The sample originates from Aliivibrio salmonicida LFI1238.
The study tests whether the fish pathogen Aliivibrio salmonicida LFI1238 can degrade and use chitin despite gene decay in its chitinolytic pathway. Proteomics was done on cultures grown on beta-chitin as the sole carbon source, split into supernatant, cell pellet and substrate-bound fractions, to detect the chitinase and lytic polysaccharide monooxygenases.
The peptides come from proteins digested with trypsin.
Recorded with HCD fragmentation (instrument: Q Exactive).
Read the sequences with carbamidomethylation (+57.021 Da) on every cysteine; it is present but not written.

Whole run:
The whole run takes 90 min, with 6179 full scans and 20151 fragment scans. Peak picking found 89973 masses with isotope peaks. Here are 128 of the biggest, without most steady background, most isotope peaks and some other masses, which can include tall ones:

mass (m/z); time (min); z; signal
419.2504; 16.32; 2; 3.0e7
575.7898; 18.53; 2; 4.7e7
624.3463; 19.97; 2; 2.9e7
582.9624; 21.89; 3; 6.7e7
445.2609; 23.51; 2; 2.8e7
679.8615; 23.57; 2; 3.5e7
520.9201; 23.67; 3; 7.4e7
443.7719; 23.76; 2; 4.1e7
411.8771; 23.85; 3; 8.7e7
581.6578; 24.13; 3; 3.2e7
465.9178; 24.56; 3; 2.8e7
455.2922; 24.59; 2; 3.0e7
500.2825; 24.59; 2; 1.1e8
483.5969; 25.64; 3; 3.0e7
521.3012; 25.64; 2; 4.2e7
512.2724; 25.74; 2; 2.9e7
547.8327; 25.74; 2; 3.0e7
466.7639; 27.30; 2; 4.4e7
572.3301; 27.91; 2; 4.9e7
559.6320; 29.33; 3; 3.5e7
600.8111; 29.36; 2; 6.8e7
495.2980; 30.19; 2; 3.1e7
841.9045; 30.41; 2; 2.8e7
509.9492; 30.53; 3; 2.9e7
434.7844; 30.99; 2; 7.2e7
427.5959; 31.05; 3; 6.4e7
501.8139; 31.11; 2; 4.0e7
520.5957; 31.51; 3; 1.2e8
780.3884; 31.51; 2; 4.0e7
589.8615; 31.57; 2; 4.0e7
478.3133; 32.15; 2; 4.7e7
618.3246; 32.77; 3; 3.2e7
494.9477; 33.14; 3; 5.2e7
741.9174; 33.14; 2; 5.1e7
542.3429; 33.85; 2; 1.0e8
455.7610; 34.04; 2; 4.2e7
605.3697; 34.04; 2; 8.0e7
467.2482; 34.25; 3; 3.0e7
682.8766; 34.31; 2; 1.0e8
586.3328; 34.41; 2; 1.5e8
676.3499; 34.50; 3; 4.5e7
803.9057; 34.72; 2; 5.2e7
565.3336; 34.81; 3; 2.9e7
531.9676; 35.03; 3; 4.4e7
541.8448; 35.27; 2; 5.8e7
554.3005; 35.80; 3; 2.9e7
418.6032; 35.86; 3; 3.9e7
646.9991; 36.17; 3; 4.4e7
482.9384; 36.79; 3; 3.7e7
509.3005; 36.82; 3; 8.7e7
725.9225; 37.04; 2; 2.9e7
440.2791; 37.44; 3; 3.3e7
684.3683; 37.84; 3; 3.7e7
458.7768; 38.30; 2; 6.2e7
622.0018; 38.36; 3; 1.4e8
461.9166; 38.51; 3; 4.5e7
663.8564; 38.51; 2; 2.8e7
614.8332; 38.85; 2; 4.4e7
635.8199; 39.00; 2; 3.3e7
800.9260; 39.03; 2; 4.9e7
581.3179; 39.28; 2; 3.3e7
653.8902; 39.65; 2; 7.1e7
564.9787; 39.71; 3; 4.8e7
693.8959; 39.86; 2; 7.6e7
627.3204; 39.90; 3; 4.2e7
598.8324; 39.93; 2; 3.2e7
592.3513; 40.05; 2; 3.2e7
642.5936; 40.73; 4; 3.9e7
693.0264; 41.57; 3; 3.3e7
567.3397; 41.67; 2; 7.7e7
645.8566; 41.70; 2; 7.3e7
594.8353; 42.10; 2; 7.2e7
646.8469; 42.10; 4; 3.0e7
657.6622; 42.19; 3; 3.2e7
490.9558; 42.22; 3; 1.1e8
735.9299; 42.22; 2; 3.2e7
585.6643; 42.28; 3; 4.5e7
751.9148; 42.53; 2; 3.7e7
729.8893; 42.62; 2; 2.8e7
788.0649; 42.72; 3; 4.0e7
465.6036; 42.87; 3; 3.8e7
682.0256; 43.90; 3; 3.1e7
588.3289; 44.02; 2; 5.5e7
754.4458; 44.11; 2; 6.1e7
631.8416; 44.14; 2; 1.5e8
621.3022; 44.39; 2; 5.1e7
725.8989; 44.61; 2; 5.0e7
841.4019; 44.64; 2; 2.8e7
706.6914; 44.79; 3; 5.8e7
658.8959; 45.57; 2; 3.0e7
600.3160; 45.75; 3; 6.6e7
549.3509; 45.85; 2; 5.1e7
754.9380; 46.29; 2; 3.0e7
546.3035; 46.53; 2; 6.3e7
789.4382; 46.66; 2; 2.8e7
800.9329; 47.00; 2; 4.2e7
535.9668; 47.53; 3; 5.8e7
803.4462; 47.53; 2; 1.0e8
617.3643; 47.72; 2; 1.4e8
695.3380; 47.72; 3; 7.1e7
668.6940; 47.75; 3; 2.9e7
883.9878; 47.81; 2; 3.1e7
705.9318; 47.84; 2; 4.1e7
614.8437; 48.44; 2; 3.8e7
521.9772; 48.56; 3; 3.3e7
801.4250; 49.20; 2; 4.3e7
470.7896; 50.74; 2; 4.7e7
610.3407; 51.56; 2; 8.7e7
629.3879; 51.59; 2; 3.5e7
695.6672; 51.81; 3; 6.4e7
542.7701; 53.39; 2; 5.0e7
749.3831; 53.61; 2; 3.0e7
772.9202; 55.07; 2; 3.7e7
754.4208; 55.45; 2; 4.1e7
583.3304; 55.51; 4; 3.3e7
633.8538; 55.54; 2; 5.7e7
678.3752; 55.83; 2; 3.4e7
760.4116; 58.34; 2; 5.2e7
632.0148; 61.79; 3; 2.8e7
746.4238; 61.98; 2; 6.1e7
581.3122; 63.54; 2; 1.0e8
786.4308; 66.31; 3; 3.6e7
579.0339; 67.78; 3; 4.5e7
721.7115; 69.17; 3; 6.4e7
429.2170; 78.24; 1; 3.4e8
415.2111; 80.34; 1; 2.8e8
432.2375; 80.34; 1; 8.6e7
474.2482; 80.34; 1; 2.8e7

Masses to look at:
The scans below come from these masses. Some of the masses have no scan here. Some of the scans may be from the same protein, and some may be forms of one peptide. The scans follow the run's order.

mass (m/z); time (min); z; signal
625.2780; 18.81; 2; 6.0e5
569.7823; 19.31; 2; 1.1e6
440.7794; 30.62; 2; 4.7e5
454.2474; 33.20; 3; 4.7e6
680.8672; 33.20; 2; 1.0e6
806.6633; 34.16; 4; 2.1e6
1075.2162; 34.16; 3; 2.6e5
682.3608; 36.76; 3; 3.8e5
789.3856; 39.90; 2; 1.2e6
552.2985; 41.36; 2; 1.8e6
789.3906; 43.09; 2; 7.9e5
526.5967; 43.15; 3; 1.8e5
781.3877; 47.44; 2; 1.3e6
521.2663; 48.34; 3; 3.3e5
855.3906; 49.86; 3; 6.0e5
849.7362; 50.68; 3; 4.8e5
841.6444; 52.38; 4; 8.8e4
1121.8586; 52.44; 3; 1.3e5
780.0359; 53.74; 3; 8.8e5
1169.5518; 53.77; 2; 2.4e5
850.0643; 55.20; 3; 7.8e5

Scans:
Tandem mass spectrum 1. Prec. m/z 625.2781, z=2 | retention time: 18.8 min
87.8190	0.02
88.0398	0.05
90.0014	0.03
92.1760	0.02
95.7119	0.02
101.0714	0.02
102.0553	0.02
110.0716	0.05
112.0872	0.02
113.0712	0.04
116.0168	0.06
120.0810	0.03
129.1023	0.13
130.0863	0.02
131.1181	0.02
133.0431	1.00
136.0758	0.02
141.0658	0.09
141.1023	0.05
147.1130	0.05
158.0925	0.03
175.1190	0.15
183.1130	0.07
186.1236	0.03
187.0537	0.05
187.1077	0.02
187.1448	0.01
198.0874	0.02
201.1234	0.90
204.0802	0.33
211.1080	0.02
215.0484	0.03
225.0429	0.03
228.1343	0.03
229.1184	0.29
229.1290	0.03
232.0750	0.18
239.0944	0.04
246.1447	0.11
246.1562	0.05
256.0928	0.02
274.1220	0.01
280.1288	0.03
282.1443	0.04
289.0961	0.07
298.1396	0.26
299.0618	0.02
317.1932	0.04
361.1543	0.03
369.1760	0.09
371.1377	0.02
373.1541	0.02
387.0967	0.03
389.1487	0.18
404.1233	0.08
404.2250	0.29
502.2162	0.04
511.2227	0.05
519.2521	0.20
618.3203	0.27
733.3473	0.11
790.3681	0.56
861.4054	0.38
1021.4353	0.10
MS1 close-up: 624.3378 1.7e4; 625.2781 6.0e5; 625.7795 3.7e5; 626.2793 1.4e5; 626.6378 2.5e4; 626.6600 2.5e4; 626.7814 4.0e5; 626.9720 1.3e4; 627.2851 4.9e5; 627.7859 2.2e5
Identified fragments: immonium C(cam) 133.0431; a2 201.1234; y8 790.3681; y9 861.4054; internal CA-28 204.0802; b2 229.1184; y4 404.2250; y6 618.3203; y5 519.2521; b3 389.1487; internal CA 232.0750; y1 175.1190; y7 733.3473; y10 1021.4353; internal CAGD 404.1233; internal CAG 289.0961; a1 88.0398; y10^2+ 511.2227; y2 246.1562; y3 317.1932; y1-17 158.0925; y2-17 229.1290; a3 361.1543; immonium R-17 112.0872; b3-18 371.1377; b2-18 211.1080; internal LC 274.1220
Call: DLCAGDVDSAAR
Probability: 0.99
Not ruled out: none in contention

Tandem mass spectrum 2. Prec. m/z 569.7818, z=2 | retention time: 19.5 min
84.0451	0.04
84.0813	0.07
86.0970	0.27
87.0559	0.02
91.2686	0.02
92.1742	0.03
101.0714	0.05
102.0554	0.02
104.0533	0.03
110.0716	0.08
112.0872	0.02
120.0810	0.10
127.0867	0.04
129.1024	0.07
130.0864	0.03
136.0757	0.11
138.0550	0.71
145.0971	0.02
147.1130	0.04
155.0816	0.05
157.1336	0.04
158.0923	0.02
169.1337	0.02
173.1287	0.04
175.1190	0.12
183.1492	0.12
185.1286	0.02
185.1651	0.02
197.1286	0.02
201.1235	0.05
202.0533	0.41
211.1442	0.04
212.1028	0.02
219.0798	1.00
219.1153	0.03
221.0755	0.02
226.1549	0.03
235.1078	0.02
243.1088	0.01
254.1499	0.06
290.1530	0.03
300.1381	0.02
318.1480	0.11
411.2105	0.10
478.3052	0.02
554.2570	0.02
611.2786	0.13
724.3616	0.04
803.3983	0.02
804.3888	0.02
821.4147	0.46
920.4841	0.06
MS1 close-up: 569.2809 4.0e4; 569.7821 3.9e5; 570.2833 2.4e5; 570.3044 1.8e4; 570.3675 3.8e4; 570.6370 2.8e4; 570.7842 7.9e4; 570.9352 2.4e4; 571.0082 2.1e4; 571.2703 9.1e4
Identified fragments: b2 219.0798; y7 821.4147; immonium L/I 86.0970; y5 611.2786; y1 175.1190; internal PI-28 183.1492; immonium Y 136.0757; b3 318.1480; y7^2+ 411.2105; y8 920.4841; b3-64 254.1499; b2-64 155.0816; y6 724.3616; internal PI 211.1442; immonium E-18 84.0451; a3 290.1530; immonium M 104.0533; y7-17 804.3888; internal VP 197.1286; immonium R-17 112.0872; immonium E 102.0554; y1-17 158.0923; y7-18 803.3983; internal VP-28 169.1337; b3-18 300.1381; y4 554.2570
Call: AM[+15.9949]VPIGSYER
Probability: 0.99
Not ruled out: none in contention

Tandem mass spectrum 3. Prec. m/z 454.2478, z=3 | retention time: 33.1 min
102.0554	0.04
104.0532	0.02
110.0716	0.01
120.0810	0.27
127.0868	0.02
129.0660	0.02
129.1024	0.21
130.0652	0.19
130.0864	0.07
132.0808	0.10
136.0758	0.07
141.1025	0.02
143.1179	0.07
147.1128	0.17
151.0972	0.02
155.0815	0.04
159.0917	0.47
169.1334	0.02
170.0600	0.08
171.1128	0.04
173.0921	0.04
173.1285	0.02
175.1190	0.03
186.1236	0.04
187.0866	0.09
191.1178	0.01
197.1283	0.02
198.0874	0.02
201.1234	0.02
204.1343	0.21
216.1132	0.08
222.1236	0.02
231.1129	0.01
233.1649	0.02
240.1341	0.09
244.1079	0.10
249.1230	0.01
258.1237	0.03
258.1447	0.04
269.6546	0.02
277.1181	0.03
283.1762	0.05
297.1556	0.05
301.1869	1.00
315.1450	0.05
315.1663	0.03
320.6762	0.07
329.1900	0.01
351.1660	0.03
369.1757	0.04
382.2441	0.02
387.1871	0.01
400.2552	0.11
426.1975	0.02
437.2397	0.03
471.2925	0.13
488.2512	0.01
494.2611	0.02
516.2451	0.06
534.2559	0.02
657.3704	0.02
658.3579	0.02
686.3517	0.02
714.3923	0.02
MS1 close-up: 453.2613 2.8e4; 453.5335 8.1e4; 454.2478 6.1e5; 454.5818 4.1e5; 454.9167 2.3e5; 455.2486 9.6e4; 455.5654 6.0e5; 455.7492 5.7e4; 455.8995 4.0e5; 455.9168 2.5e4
Identified fragments: y3 301.1869; immonium W 159.0917; immonium F 120.0810; y1-18 129.1024; y2 204.1343; y1 147.1128; y5 471.2925; y4 400.2552; internal GW 244.1079; b2-18 240.1341; internal GW-28 216.1132; y1-17 130.0864; internal LG-28 143.1179; y6-17^2+ 320.6762; b4-18 516.2451; y3-18 283.1762; internal GWA 315.1450; y2-18 186.1236; a1 102.0554; b2 258.1447; internal PG 155.0815; internal LG 171.1128; b3-18 369.1757; internal EF 277.1181; b5-18^2+ 315.1663; internal WA 258.1237; internal VP 197.1283; y3^2+ 151.0972; y7 714.3923; y6 657.3704; b4 534.2559; internal VP-28 169.1334; b6-18 686.3517; internal PG-28 127.0868; y4-18 382.2441; internal EF-28 249.1230; b3 387.1871; y6^2+ 329.1900
Call: EKEFLGWAVPGK
Probability: 0.99
Not ruled out: none in contention

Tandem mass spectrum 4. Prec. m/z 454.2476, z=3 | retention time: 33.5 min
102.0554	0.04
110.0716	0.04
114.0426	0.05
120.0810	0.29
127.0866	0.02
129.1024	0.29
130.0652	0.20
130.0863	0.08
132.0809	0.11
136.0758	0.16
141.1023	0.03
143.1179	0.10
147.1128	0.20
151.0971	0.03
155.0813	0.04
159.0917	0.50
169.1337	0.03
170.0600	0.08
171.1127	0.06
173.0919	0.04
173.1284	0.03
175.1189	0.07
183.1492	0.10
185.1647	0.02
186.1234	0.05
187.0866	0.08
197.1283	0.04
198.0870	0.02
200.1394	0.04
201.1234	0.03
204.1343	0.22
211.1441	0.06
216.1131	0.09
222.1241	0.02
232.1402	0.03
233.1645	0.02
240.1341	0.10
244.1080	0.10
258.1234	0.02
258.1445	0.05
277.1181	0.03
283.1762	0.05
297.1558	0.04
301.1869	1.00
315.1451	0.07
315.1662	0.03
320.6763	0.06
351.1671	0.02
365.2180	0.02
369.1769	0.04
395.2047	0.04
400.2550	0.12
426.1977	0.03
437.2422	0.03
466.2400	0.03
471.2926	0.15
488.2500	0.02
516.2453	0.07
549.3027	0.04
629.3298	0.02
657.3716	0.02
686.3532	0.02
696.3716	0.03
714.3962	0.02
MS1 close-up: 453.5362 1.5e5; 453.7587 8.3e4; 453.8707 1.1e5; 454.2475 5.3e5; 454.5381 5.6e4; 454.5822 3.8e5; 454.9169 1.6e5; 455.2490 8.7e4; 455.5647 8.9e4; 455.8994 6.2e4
Same precursor as scan 3 and at about the same time. Shared peaks include scan 3's y1, y2, y3, y3^2+, y4, y5, y6 and y7.
Identified fragments: y3 301.1869; immonium W 159.0917; immonium F 120.0810; y1-18 129.1024; y2 204.1343; y1 147.1128; y5 471.2926; y4 400.2550; b2-18 240.1341; internal GW 244.1080; internal LG-28 143.1179; internal GW-28 216.1131; y1-17 130.0863; b4-18 516.2453; internal GWA 315.1451; y6-17^2+ 320.6763; internal LG 171.1127; y2-18 186.1234; b2 258.1445; y3-18 283.1762; internal PG 155.0813; b3-18 369.1769; a1 102.0554; internal VP 197.1283; internal EF 277.1181; y3^2+ 151.0971; b5-18^2+ 315.1662; internal VP-28 169.1337; y7 714.3962; internal WA 258.1234; internal PG-28 127.0866; b6-18 686.3532; y6 657.3716; b5-18 629.3298
Call: EKEFLGWAVPGK
Probability: 0.99
Not ruled out: none in contention

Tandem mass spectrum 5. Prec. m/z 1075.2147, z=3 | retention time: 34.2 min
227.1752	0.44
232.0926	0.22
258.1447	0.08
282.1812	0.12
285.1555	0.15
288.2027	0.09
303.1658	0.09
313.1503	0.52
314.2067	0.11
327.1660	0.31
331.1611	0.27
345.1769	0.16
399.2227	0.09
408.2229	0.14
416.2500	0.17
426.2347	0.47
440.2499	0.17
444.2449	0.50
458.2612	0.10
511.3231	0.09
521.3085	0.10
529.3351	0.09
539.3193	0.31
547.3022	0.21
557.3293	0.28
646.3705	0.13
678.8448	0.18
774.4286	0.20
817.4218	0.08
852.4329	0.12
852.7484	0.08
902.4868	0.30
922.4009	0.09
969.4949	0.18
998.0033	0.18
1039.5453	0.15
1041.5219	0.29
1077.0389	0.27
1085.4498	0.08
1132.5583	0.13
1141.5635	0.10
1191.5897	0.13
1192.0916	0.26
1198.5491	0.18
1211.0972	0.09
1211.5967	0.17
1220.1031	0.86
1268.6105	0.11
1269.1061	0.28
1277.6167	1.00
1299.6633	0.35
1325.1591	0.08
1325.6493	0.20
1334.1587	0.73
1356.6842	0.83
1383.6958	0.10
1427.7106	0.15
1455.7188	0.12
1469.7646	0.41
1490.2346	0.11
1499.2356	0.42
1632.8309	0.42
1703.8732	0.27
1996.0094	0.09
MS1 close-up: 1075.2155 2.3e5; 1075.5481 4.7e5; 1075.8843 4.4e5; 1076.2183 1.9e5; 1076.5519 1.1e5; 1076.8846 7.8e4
Identified fragments: y23^2+ 1277.6167; y22^2+ 1220.1031; y11 1356.6842; y24^2+ 1334.1587; internal ASGP 313.1503; b2 227.1752; y28^2+ 1499.2356; y13 1632.8309; y12 1469.7646; y10 1299.6633; b6-18 539.3193; y7 902.4868; y18^2+ 1041.5219; b6 557.3293; y23-17^2+ 1269.1061; y14 1703.8732; y19^2+ 1077.0389; internal SGSV 331.1611; y21^2+ M+1 1192.0916; internal SGS 232.0926; y4 547.3022; y24-17^2+ 1325.6493; y6 774.4286; y17^2+ 998.0033; y16^2+ 969.4949; y11^2+ 678.8448; y22-17^2+ 1211.5967; b5-18 440.2499; internal ISGS 345.1769; y8 1039.5453; y21^2+ 1191.5897; y20-17^2+ 1132.5583; y5 646.3705; y14^2+ 852.4329; y27^2+ 1455.7188; y23-18^2+ 1268.6105; b3 314.2067; y28-18^2+ 1490.2346; b5 458.2612; a6 529.3351; y22-18^2+ 1211.0972; y2 288.2027; y24-18^2+ 1325.1591; internal ISG 258.1447
Call: IISGSVLN[+0.9840]GTQASGPHAYLGPYHQQVCVLR
Probability: 0.98
Not ruled out: none in contention

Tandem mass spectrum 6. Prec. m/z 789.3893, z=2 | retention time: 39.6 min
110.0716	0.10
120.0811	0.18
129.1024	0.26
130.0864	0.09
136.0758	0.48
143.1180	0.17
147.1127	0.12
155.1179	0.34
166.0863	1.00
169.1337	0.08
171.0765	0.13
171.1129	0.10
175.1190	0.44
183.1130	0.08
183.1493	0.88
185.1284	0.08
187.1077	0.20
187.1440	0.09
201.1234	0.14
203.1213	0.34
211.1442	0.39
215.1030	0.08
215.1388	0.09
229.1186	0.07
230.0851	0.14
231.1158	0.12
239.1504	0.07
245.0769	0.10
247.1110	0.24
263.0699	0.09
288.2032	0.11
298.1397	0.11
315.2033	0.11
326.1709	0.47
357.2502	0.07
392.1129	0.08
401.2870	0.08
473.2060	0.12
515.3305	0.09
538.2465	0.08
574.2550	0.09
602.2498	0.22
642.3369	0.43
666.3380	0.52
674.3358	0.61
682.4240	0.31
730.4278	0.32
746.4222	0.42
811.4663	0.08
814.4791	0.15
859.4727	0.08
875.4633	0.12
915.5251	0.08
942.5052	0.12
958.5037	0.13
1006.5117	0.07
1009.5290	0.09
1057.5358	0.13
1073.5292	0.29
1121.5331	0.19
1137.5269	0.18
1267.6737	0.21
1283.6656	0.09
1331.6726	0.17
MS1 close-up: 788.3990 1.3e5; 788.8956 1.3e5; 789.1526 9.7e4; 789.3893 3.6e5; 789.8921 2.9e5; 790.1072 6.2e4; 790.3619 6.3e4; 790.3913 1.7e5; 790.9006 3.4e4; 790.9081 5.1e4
Identified fragments: y11^2+ 666.3380; y1 175.1190; y6 746.4222; y6-64 682.4240; b2 247.1110; y11-64 1267.6737; y9 1121.5331; y11 1331.6726; y9-64 1057.5358; y7 875.4633; y8-64 942.5052; y2 288.2032; b2-64 183.1130; y3 401.2870; y7-64 811.4663; y8 1006.5117
Call: VM[+15.9949]PLDMEPTM[+15.9949]LLR
Probability: 0.80
Not ruled out: VM[+15.9949]PLDM[+15.9949]EPTMLLR, 0.20

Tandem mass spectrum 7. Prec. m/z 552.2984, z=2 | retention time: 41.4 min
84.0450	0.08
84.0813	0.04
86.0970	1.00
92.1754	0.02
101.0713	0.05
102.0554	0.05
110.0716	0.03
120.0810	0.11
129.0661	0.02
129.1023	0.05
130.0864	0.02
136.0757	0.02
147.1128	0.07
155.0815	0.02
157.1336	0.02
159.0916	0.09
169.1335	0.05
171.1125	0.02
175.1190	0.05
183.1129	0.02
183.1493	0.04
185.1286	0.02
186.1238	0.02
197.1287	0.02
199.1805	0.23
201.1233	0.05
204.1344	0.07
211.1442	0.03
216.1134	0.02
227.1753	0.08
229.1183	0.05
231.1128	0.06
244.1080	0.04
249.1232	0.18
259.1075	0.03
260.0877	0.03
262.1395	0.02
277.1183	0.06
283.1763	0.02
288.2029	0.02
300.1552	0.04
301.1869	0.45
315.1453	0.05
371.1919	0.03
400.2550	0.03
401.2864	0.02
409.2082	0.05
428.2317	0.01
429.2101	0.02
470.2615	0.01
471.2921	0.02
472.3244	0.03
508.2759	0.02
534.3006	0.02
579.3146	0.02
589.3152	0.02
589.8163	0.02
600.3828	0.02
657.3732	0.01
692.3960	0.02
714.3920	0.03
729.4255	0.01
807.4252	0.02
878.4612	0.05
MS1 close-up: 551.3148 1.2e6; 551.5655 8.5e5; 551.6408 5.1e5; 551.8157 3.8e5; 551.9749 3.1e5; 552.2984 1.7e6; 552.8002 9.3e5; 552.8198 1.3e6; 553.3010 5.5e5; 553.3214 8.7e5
Relative to scan 4, this peptide measures about 257.14 Da lighter. The peaks in common include scan 4's y1, y2, y3, y4, y5, y6 and y7.
Identified fragments: immonium L/I 86.0970; y3 301.1869; a2 249.1232; immonium F 120.0810; immonium W 159.0916; immonium E-18 84.0450; y2 204.1344; y1 147.1128; b2 277.1183; y1-18 129.1023; internal GWA 315.1453; internal VP-28 169.1335; a1 102.0554; internal GW 244.1080; immonium K-17 84.0813; y7 714.3920; b2-18 259.1075; y4 400.2550; y5 471.2921; y1-17 130.0864; y3-18 283.1763; internal VP 197.1287; internal GW-28 216.1134; b4-18 429.2101; internal PG 155.0815; y2-18 186.1238; internal LG 171.1125; y6 657.3732; internal LGWA 428.2317
Call: EFLGWAVPGK
Probability: 0.99
Not ruled out: none in contention

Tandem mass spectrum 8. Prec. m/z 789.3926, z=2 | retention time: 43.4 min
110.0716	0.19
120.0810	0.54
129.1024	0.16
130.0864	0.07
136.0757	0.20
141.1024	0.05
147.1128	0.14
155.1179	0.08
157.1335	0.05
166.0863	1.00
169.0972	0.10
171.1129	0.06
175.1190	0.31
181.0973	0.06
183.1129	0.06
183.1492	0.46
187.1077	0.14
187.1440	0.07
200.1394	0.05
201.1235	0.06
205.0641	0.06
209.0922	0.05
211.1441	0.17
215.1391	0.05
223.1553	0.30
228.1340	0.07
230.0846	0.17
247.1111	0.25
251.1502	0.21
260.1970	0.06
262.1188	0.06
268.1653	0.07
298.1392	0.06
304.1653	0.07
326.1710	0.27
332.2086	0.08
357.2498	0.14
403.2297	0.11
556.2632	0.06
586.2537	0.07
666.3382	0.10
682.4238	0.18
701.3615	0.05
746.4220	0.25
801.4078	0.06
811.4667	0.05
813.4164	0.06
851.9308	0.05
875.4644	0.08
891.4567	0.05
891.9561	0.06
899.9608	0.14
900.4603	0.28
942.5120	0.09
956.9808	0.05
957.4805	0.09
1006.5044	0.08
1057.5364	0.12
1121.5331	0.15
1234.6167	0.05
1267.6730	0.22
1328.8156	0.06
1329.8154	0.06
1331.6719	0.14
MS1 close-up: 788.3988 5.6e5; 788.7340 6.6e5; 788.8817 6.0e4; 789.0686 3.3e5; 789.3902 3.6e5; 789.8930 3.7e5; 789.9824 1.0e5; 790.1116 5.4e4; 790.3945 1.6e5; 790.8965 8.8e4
Identified fragments: y1 175.1190; y6 746.4220; b2 247.1111; y11-64 1267.6730; y6-64 682.4238; y9 1121.5331; y11 1331.6719; y9-64 1057.5364; y11^2+ 666.3382; y8-64 942.5120; y7 875.4644; y8 1006.5044; b2-64 183.1129; y7-64 811.4667; y10 1234.6167
Call: VM[+15.9949]PLDMEPTM[+15.9949]LLR
Probability: 0.99
Not ruled out: none in contention

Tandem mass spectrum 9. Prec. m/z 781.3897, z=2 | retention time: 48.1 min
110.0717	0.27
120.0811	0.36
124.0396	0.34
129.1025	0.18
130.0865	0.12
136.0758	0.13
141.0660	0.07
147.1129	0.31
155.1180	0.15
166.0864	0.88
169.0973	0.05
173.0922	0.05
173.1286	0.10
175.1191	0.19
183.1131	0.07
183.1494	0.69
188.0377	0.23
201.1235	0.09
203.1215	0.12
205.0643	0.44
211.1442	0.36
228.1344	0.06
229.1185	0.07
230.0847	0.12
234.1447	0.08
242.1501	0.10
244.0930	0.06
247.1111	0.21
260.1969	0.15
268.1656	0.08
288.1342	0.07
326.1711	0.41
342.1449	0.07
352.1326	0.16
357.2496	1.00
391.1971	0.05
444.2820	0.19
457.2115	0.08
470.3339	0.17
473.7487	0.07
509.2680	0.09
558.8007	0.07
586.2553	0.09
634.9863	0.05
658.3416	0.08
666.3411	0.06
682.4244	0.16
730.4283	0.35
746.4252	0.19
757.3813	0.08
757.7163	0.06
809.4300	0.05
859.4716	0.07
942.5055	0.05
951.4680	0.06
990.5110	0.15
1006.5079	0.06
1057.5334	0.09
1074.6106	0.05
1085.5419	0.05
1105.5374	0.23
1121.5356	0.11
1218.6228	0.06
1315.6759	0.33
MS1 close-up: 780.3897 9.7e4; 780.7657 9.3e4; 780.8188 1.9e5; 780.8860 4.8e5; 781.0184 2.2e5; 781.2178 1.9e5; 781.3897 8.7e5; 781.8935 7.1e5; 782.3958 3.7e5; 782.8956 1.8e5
Compared with scan 8, the neutral mass is about 16.01 Da lighter. Recurring here: that scan's b2 and y1. Shifted by that mass: scan 8's y6 to 730.4283, y7 to 859.4716, y8 to 990.5110, y9 to 1105.5374, y10 to 1218.6228.
Identified fragments: y6 730.4283; y11 1315.6759; y9 1105.5374; b2 247.1111; y1 175.1191; y8 990.5110; y11^2+ 658.3416; y7 859.4716; b2-64 183.1131; y10 1218.6228
Call: VM[+15.9949]PLDMEPTMLLR
Probability: 0.90
Not ruled out: none in contention

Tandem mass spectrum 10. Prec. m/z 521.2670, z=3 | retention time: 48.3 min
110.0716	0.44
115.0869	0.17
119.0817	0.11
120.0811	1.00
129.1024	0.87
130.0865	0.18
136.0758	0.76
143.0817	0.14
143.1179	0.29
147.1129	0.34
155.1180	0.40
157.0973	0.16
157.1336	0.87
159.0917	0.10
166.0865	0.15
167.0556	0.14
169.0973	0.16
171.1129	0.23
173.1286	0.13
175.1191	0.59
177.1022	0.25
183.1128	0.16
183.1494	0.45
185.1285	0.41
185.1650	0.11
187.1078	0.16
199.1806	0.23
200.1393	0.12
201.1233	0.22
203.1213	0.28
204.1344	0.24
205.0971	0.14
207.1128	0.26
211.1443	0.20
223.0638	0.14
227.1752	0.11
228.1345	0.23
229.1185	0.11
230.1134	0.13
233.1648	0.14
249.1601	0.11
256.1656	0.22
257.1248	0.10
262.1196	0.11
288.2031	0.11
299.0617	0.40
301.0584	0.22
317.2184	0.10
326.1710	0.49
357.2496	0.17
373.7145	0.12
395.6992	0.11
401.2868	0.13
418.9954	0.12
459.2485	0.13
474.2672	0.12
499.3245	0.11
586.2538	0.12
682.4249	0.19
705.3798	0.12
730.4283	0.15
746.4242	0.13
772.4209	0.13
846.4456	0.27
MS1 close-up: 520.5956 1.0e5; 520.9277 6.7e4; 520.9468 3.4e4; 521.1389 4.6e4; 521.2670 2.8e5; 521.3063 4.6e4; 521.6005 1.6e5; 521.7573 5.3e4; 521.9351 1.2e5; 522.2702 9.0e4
Identified fragments: y1 175.1191; a2 203.1213; y6-64 682.4249; y3 401.2868; y6 746.4242; y6^2+ 373.7145; y2 288.2031
Call: VMPLDMEPTM[+15.9949]LLR
Probability: 0.85
Not ruled out: VMPLDM[+15.9949]EPTMLLR, 0.05

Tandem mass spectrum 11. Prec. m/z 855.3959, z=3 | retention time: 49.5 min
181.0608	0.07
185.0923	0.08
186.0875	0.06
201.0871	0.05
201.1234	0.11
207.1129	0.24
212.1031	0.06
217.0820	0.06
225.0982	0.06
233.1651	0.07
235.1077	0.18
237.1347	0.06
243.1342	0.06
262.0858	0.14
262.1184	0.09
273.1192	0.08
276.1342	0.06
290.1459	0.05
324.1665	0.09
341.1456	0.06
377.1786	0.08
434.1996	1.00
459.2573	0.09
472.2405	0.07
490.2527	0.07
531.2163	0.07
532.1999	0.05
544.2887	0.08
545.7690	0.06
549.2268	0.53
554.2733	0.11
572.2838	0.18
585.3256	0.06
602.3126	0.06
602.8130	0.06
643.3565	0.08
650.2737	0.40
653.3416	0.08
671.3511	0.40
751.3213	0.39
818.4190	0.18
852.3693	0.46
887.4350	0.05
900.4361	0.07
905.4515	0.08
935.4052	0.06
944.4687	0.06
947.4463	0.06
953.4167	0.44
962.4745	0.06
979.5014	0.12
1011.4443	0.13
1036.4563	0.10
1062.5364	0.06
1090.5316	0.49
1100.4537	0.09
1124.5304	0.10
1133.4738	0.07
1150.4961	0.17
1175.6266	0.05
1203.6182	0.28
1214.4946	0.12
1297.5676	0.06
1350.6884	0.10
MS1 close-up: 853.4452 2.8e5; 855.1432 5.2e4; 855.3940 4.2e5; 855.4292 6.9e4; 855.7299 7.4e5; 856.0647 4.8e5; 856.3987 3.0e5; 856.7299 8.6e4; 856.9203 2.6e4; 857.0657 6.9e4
Identified fragments: y4 434.1996; y5 549.2268; b10 1090.5316; y8 852.3693; y9 953.4167; y6 650.2737; b6 671.3511; y7 751.3213; b11 1203.6182; a2 207.1129; b5 572.2838; b7 818.4190; b2 235.1077; y11-64 1150.4961; internal NM[+15.9949] 262.0858; y11 1214.4946; internal LS 201.1234; b5-18 554.2733; b12 1350.6884; y10-64 1036.4563; internal SHV 324.1665; internal FN 262.1184; y10 1100.4537; b8 905.4515; a5 544.2887; b6-18 653.3416; a6 643.3565; y2-17 273.1192; y3 377.1786; y5-18 531.2163; internal TN[+0.9840] 217.0820; y12-64 1297.5676; b10^2+ 545.7690; internal HV 237.1347; internal SH 225.0982; b9 962.4745; y9-18 935.4052; internal GQ 186.0875; a10 1062.5364; b11^2+ M+1 602.8130; b9-18 944.4687; b11^2+ 602.3126; y5-17 532.1999; a11 1175.6266; b8-18 887.4350; y2 290.1459
Call: SFLSHVFSGQLFNM[+15.9949]TTTTN[+0.9840]GSDR
Probability: 0.99
Not ruled out: none in contention

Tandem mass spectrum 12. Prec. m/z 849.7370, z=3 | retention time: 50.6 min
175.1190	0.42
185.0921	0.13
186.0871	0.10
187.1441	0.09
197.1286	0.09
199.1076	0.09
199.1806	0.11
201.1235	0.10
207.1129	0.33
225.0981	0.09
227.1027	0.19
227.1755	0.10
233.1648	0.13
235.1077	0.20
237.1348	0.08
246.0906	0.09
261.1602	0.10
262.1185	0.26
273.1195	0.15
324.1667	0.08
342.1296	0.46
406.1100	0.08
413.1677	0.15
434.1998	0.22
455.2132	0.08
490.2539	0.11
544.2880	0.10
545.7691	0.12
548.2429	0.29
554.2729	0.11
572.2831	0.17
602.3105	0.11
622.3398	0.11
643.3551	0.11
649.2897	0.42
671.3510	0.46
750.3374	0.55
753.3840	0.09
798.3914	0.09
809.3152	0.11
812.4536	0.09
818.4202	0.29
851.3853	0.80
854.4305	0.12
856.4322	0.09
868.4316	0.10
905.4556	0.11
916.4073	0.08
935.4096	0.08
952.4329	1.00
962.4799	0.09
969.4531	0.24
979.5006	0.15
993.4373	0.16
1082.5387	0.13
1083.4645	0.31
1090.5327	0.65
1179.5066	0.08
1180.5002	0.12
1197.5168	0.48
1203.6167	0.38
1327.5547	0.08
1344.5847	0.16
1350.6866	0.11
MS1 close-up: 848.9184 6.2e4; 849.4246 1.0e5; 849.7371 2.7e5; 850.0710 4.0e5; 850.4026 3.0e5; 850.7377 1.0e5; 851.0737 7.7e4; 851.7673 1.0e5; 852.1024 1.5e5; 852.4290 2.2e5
Relative to scan 11, this peptide measures about 16.98 Da lighter. Recurring here: scan 11's b8, b9, b10, b10^2+, b11, b11^2+, b12 and y4. Shifted by that mass: scan 11's y10 to 1083.4645, y11 to 1197.5168.
Identified fragments: y9 952.4329; y8 851.3853; b10 1090.5327; y7 750.3374; y11 1197.5168; b6 671.3510; y1 175.1190; y6 649.2897; b11 1203.6167; a2 207.1129; y10 1083.4645; y5 548.2429; b7 818.4202; internal FN 262.1185; y4 434.1998; b2 235.1077; b5 572.2831; y12 1344.5847; y2-17 273.1195; internal FL-28 233.1648; b10^2+ 545.7691; y11-17 1180.5002; a6 643.3551; b11^2+ 602.3105; b5-18 554.2729; b12 1350.6866; b8 905.4556; internal FL 261.1602; a5 544.2880; internal GQ 186.0871; internal LS 201.1235; internal NM 246.0906; internal SH 225.0981; b9 962.4799; b14^2+ 798.3914; internal SHV 324.1667; y12-17 1327.5547; y9-17 935.4096; y11-18 1179.5066; internal HV 237.1348
Call: SFLSHVFSGQLFNMTTTTNGSDR
Probability: 0.99
Not ruled out: none in contention

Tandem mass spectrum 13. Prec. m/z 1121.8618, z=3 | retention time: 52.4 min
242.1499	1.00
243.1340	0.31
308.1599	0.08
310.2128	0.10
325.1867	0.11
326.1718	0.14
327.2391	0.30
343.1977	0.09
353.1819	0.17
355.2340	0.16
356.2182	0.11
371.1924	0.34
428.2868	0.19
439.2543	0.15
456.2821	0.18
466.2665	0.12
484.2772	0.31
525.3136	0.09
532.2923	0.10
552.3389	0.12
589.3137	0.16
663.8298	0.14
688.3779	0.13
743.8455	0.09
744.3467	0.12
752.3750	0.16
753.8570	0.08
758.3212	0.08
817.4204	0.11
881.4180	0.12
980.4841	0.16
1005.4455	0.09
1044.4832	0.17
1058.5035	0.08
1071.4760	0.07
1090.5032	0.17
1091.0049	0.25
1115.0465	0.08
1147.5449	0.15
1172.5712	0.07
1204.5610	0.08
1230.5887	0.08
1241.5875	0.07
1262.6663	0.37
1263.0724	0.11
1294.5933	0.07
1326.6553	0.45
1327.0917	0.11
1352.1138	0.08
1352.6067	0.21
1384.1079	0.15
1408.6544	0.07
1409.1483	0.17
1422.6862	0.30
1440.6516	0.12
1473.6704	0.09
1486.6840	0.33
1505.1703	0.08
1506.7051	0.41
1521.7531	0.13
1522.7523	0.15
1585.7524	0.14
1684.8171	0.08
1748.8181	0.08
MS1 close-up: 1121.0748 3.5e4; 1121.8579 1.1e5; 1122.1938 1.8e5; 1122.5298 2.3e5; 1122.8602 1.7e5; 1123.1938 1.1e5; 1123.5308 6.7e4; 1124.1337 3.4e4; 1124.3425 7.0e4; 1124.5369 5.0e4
Identified fragments: b3 242.1499; y11 1326.6553; internal GALE 371.1924; y12 1486.6840; internal LE 243.1340; b5 484.2772; a4 327.2391; y12-64 1422.6862; y18^2+ M+1 1091.0049; y23-64^2+ M+1 1352.6067; a5 456.2821; y24-64^2+ M+1 1409.1483; y8 1044.4832; y18^2+ 1090.5032; y6 752.3750; y5 589.3137; b4 355.2340; y8-64 980.4841; y13-64 M+1 1522.7523; y23^2+ 1384.1079; y13 1585.7524; y11^2+ 663.8298; y13-64 1521.7531; y6-64 688.3779; y24^2+ 1440.6516; y12^2+ M+1 744.3467; b5-18 466.2665; y7 881.4180; internal LEL 356.2182; y7-64 817.4204; y4 532.2923; y5-64 525.3136; y16^2+ 1005.4455; y12^2+ 743.8455; y20^2+ 1204.5610; y25^2+ 1505.1703; y23-64^2+ 1352.1138; y18-64^2+ 1058.5035; y14-64 1684.8171; y14 1748.8181; y24-64^2+ 1408.6544; b10 1071.4760; b12 1241.5875; y9 1172.5712
Call: LGALELDEDDLGLCTYVCPGKYEYGPM[+15.9949]LR
Probability: 0.99
Not ruled out: none in contention

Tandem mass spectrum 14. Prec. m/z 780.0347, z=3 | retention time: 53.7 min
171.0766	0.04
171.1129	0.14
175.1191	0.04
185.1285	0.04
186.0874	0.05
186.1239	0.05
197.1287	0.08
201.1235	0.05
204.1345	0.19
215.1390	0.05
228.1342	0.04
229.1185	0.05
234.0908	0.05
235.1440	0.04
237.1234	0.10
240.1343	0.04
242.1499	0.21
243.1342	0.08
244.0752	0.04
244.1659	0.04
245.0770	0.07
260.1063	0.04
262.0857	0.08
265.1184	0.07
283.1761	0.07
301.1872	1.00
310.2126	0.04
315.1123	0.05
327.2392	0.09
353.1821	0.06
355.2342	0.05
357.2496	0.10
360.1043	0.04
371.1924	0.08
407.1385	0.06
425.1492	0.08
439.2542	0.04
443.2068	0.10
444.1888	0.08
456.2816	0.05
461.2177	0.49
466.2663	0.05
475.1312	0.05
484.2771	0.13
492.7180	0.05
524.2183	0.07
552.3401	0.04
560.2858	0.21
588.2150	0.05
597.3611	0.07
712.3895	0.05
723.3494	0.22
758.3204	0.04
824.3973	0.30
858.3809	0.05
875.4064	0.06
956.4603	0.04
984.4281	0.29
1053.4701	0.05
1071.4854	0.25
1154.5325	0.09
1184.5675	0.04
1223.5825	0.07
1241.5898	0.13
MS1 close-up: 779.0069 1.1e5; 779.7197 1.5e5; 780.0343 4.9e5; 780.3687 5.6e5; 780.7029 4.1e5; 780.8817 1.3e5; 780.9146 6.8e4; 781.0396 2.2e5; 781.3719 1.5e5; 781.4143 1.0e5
Against scan 13, the neutral mass is about 1025.48 Da lighter. The peaks in common include scan 13's b3, b4, b5, b10 and b12. Shifted by that mass: scan 13's y14 to 723.3494 (y6 here).
Identified fragments: y3 301.1872; y4 461.2177; y7 824.3973; y8 984.4281; b10 1071.4854; y6 723.3494; y5 560.2858; b3 242.1499; y2 204.1345; b2 171.1129; b5 484.2771; b12 1241.5898; y4-18 443.2068; internal TY-28 237.1234; a4 327.2392; y10 1154.5325; internal GALE 371.1924; internal CT 262.0857; internal LE 243.1342; y4-17 444.1888; internal CTY 425.1492; internal DE 245.0770; y3-18 283.1761; internal TY 265.1184; b12-18 1223.5825; b6 597.3611; internal CTYV 524.2183; internal CTY-18 407.1385; b5-18 466.2663; b7 712.3895; b4 355.2342; y2-18 186.1239; internal CT-28 234.0908; a5 456.2816; internal LD-28 201.1235; internal CPG 315.1123; internal LD 229.1185; internal DEDD 475.1312; internal LE-28 215.1390; b10-18 1053.4701; y8^2+ 492.7180; b9 956.4603; internal DED 360.1043; b11 1184.5675; internal AL 185.1285; internal VC 260.1063; internal CT-18 244.0752
Call: LGALELDEDDLGLCTYVCPGK
Probability: 0.99
Not ruled out: none in contention

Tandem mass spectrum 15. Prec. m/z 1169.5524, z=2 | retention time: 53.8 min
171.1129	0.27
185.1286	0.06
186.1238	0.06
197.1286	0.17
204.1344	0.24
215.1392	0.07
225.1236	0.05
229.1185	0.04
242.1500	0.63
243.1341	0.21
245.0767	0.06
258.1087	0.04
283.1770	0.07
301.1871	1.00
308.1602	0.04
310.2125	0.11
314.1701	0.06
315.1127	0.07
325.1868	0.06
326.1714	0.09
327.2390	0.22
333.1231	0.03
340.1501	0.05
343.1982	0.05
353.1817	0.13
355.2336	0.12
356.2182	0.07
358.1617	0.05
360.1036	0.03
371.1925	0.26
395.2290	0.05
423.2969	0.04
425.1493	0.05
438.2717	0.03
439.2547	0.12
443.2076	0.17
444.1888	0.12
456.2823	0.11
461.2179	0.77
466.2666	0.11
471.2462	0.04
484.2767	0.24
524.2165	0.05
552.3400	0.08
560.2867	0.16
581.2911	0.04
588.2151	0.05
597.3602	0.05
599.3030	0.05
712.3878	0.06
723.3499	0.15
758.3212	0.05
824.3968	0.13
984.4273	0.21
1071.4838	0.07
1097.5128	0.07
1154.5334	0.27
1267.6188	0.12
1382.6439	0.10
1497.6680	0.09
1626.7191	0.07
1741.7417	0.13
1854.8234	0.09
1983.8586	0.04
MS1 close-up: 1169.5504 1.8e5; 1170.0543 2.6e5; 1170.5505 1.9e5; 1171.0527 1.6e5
Same neutral mass as scan 14, in a different charge state and at about the same time. Shared peaks include that scan's y2, y3, y4, y5, y6, y7, y8 and y10.
Identified fragments: y3 301.1871; y4 461.2179; b3 242.1500; y10 1154.5334; b2 171.1129; internal GALE 371.1925; y2 204.1344; b5 484.2767; a4 327.2390; y8 984.4273; internal LE 243.1341; y4-18 443.2076; y5 560.2867; y6 723.3499; y7 824.3968; y15 1741.7417; y4-17 444.1888; y11 1267.6188; b4 355.2336; a5 456.2823; b5-18 466.2666; y12 1382.6439; y16 1854.8234; y13 1497.6680; internal CPG 315.1127; y9 1097.5128; internal LEL 356.2182; b10 1071.4838; internal LE-28 215.1392; y14 1626.7191; y3-18 283.1770; internal ALE 314.1701; internal DE 245.0767; y2-18 186.1238; internal AL 185.1286; b7 712.3878; b6 597.3602; internal LE-18 225.1236; internal ELD 358.1617; internal CTY 425.1493; internal CTYV 524.2165; internal ELD-18 340.1501; internal LELD 471.2462; internal LD 229.1185; y17 1983.8586; internal DED 360.1036
Call: LGALELDEDDLGLCTYVCPGK
Probability: 0.99
Not ruled out: none in contention

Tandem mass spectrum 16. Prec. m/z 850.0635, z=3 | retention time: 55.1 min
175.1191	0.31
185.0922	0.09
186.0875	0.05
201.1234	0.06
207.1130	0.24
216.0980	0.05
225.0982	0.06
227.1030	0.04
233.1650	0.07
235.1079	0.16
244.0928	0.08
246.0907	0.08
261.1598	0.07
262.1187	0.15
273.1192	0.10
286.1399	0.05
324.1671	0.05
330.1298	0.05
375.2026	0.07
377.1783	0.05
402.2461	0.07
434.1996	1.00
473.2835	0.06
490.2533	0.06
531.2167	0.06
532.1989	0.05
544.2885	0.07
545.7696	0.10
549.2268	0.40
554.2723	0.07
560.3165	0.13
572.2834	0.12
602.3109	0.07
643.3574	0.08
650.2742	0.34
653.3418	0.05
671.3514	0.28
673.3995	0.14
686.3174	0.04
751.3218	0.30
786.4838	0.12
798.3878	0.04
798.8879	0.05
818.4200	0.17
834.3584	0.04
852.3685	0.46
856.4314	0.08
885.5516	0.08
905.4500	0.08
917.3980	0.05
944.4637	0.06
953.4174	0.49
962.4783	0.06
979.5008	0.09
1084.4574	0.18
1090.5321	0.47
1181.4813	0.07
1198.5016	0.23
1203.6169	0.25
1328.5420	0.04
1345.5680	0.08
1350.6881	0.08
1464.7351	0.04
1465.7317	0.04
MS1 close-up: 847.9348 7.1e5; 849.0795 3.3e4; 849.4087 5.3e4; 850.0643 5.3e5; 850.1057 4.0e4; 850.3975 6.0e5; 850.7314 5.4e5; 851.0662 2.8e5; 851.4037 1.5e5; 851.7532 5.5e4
Compared with scan 12, this peptide measures about 0.98 Da heavier. Shared peaks include scan 12's b10, b10^2+, b11, b11^2+, b12, b14^2+, y1 and y4. Moved by the same mass: that scan's y5 to 549.2268, y6 to 650.2742, y7 to 751.3218, y8 to 852.3685, y9 to 953.4174.
Identified fragments: y4 434.1996; y9 953.4174; b10 1090.5321; y8 852.3685; y5 549.2268; y6 650.2742; y1 175.1191; y7 751.3218; b6 671.3514; b11 1203.6169; a2 207.1130; y11 1198.5016; y10 1084.4574; b7 818.4200; b2 235.1079; internal FN 262.1187; b5 572.2834; b10^2+ 545.7696; y2-17 273.1192; internal NM 246.0907; y12 1345.5680; b8 905.4500; a6 643.3574; b12 1350.6881; internal FL-28 233.1650; a5 544.2885; b11^2+ 602.3109; internal FL 261.1598; y11-17 1181.4813; b5-18 554.2723; internal LFN 375.2026; internal SH 225.0982; y5-18 531.2167; internal LS 201.1234; b9-18 944.4637; b9 962.4783; internal GQ 186.0875; y5-17 532.1989; y3 377.1783; b14^2+ M+1 798.8879; b6-18 653.3418; internal SHV 324.1671; b13 M+1 1465.7317; y8-18 834.3584; y12-17 1328.5420; b14^2+ 798.3878; b13 1464.7351
Call: SFLSHVFSGQLFNMTTTTN[+0.9840]GSDR
Probability: 0.99
Not ruled out: none in contention

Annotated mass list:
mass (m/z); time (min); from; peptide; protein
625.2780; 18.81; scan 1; DLCAGDVDSAAR; nqrA
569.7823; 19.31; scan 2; AM[+15.9949]VPIGSYER; nqrA
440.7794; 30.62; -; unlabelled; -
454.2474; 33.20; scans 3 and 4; EKEFLGWAVPGK; nqrA
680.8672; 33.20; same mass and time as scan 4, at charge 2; EKEFLGWAVPGK; nqrA
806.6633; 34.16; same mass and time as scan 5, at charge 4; IISGSVLN[+0.9840]GTQASGPHAYLGPYHQQVCVLR; nqrA
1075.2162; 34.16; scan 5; IISGSVLN[+0.9840]GTQASGPHAYLGPYHQQVCVLR; nqrA
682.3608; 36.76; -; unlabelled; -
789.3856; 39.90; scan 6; VM[+15.9949]PLDMEPTM[+15.9949]LLR (site uncertain); nqrA
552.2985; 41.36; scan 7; EFLGWAVPGK; nqrA
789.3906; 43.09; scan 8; VM[+15.9949]PLDMEPTM[+15.9949]LLR; nqrA
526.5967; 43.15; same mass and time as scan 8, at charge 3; VM[+15.9949]PLDMEPTM[+15.9949]LLR; nqrA
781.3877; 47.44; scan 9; VM[+15.9949]PLDMEPTMLLR; nqrA
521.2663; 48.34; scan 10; VMPLDMEPTM[+15.9949]LLR (site uncertain); nqrA
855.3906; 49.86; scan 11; SFLSHVFSGQLFNM[+15.9949]TTTTN[+0.9840]GSDR; nqrA
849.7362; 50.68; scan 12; SFLSHVFSGQLFNMTTTTNGSDR; nqrA
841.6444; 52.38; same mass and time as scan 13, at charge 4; LGALELDEDDLGLCTYVCPGKYEYGPM[+15.9949]LR; nqrA
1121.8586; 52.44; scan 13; LGALELDEDDLGLCTYVCPGKYEYGPM[+15.9949]LR; nqrA
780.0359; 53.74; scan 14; LGALELDEDDLGLCTYVCPGK; nqrA
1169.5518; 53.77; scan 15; LGALELDEDDLGLCTYVCPGK; nqrA
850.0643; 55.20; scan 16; SFLSHVFSGQLFNMTTTTN[+0.9840]GSDR; nqrA

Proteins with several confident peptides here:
- Scans 1, 2, 3, 4, 5, 6, 7, 8, 9, 10, 11, 12, 13, 14, 15 and 16: 9 peptides of Na(+)-translocating NADH-quinone reductase subunit A (nqrA, B6EIC3). These scans cover residues 298-327, 331-342 and 350-436 of its 446 residues.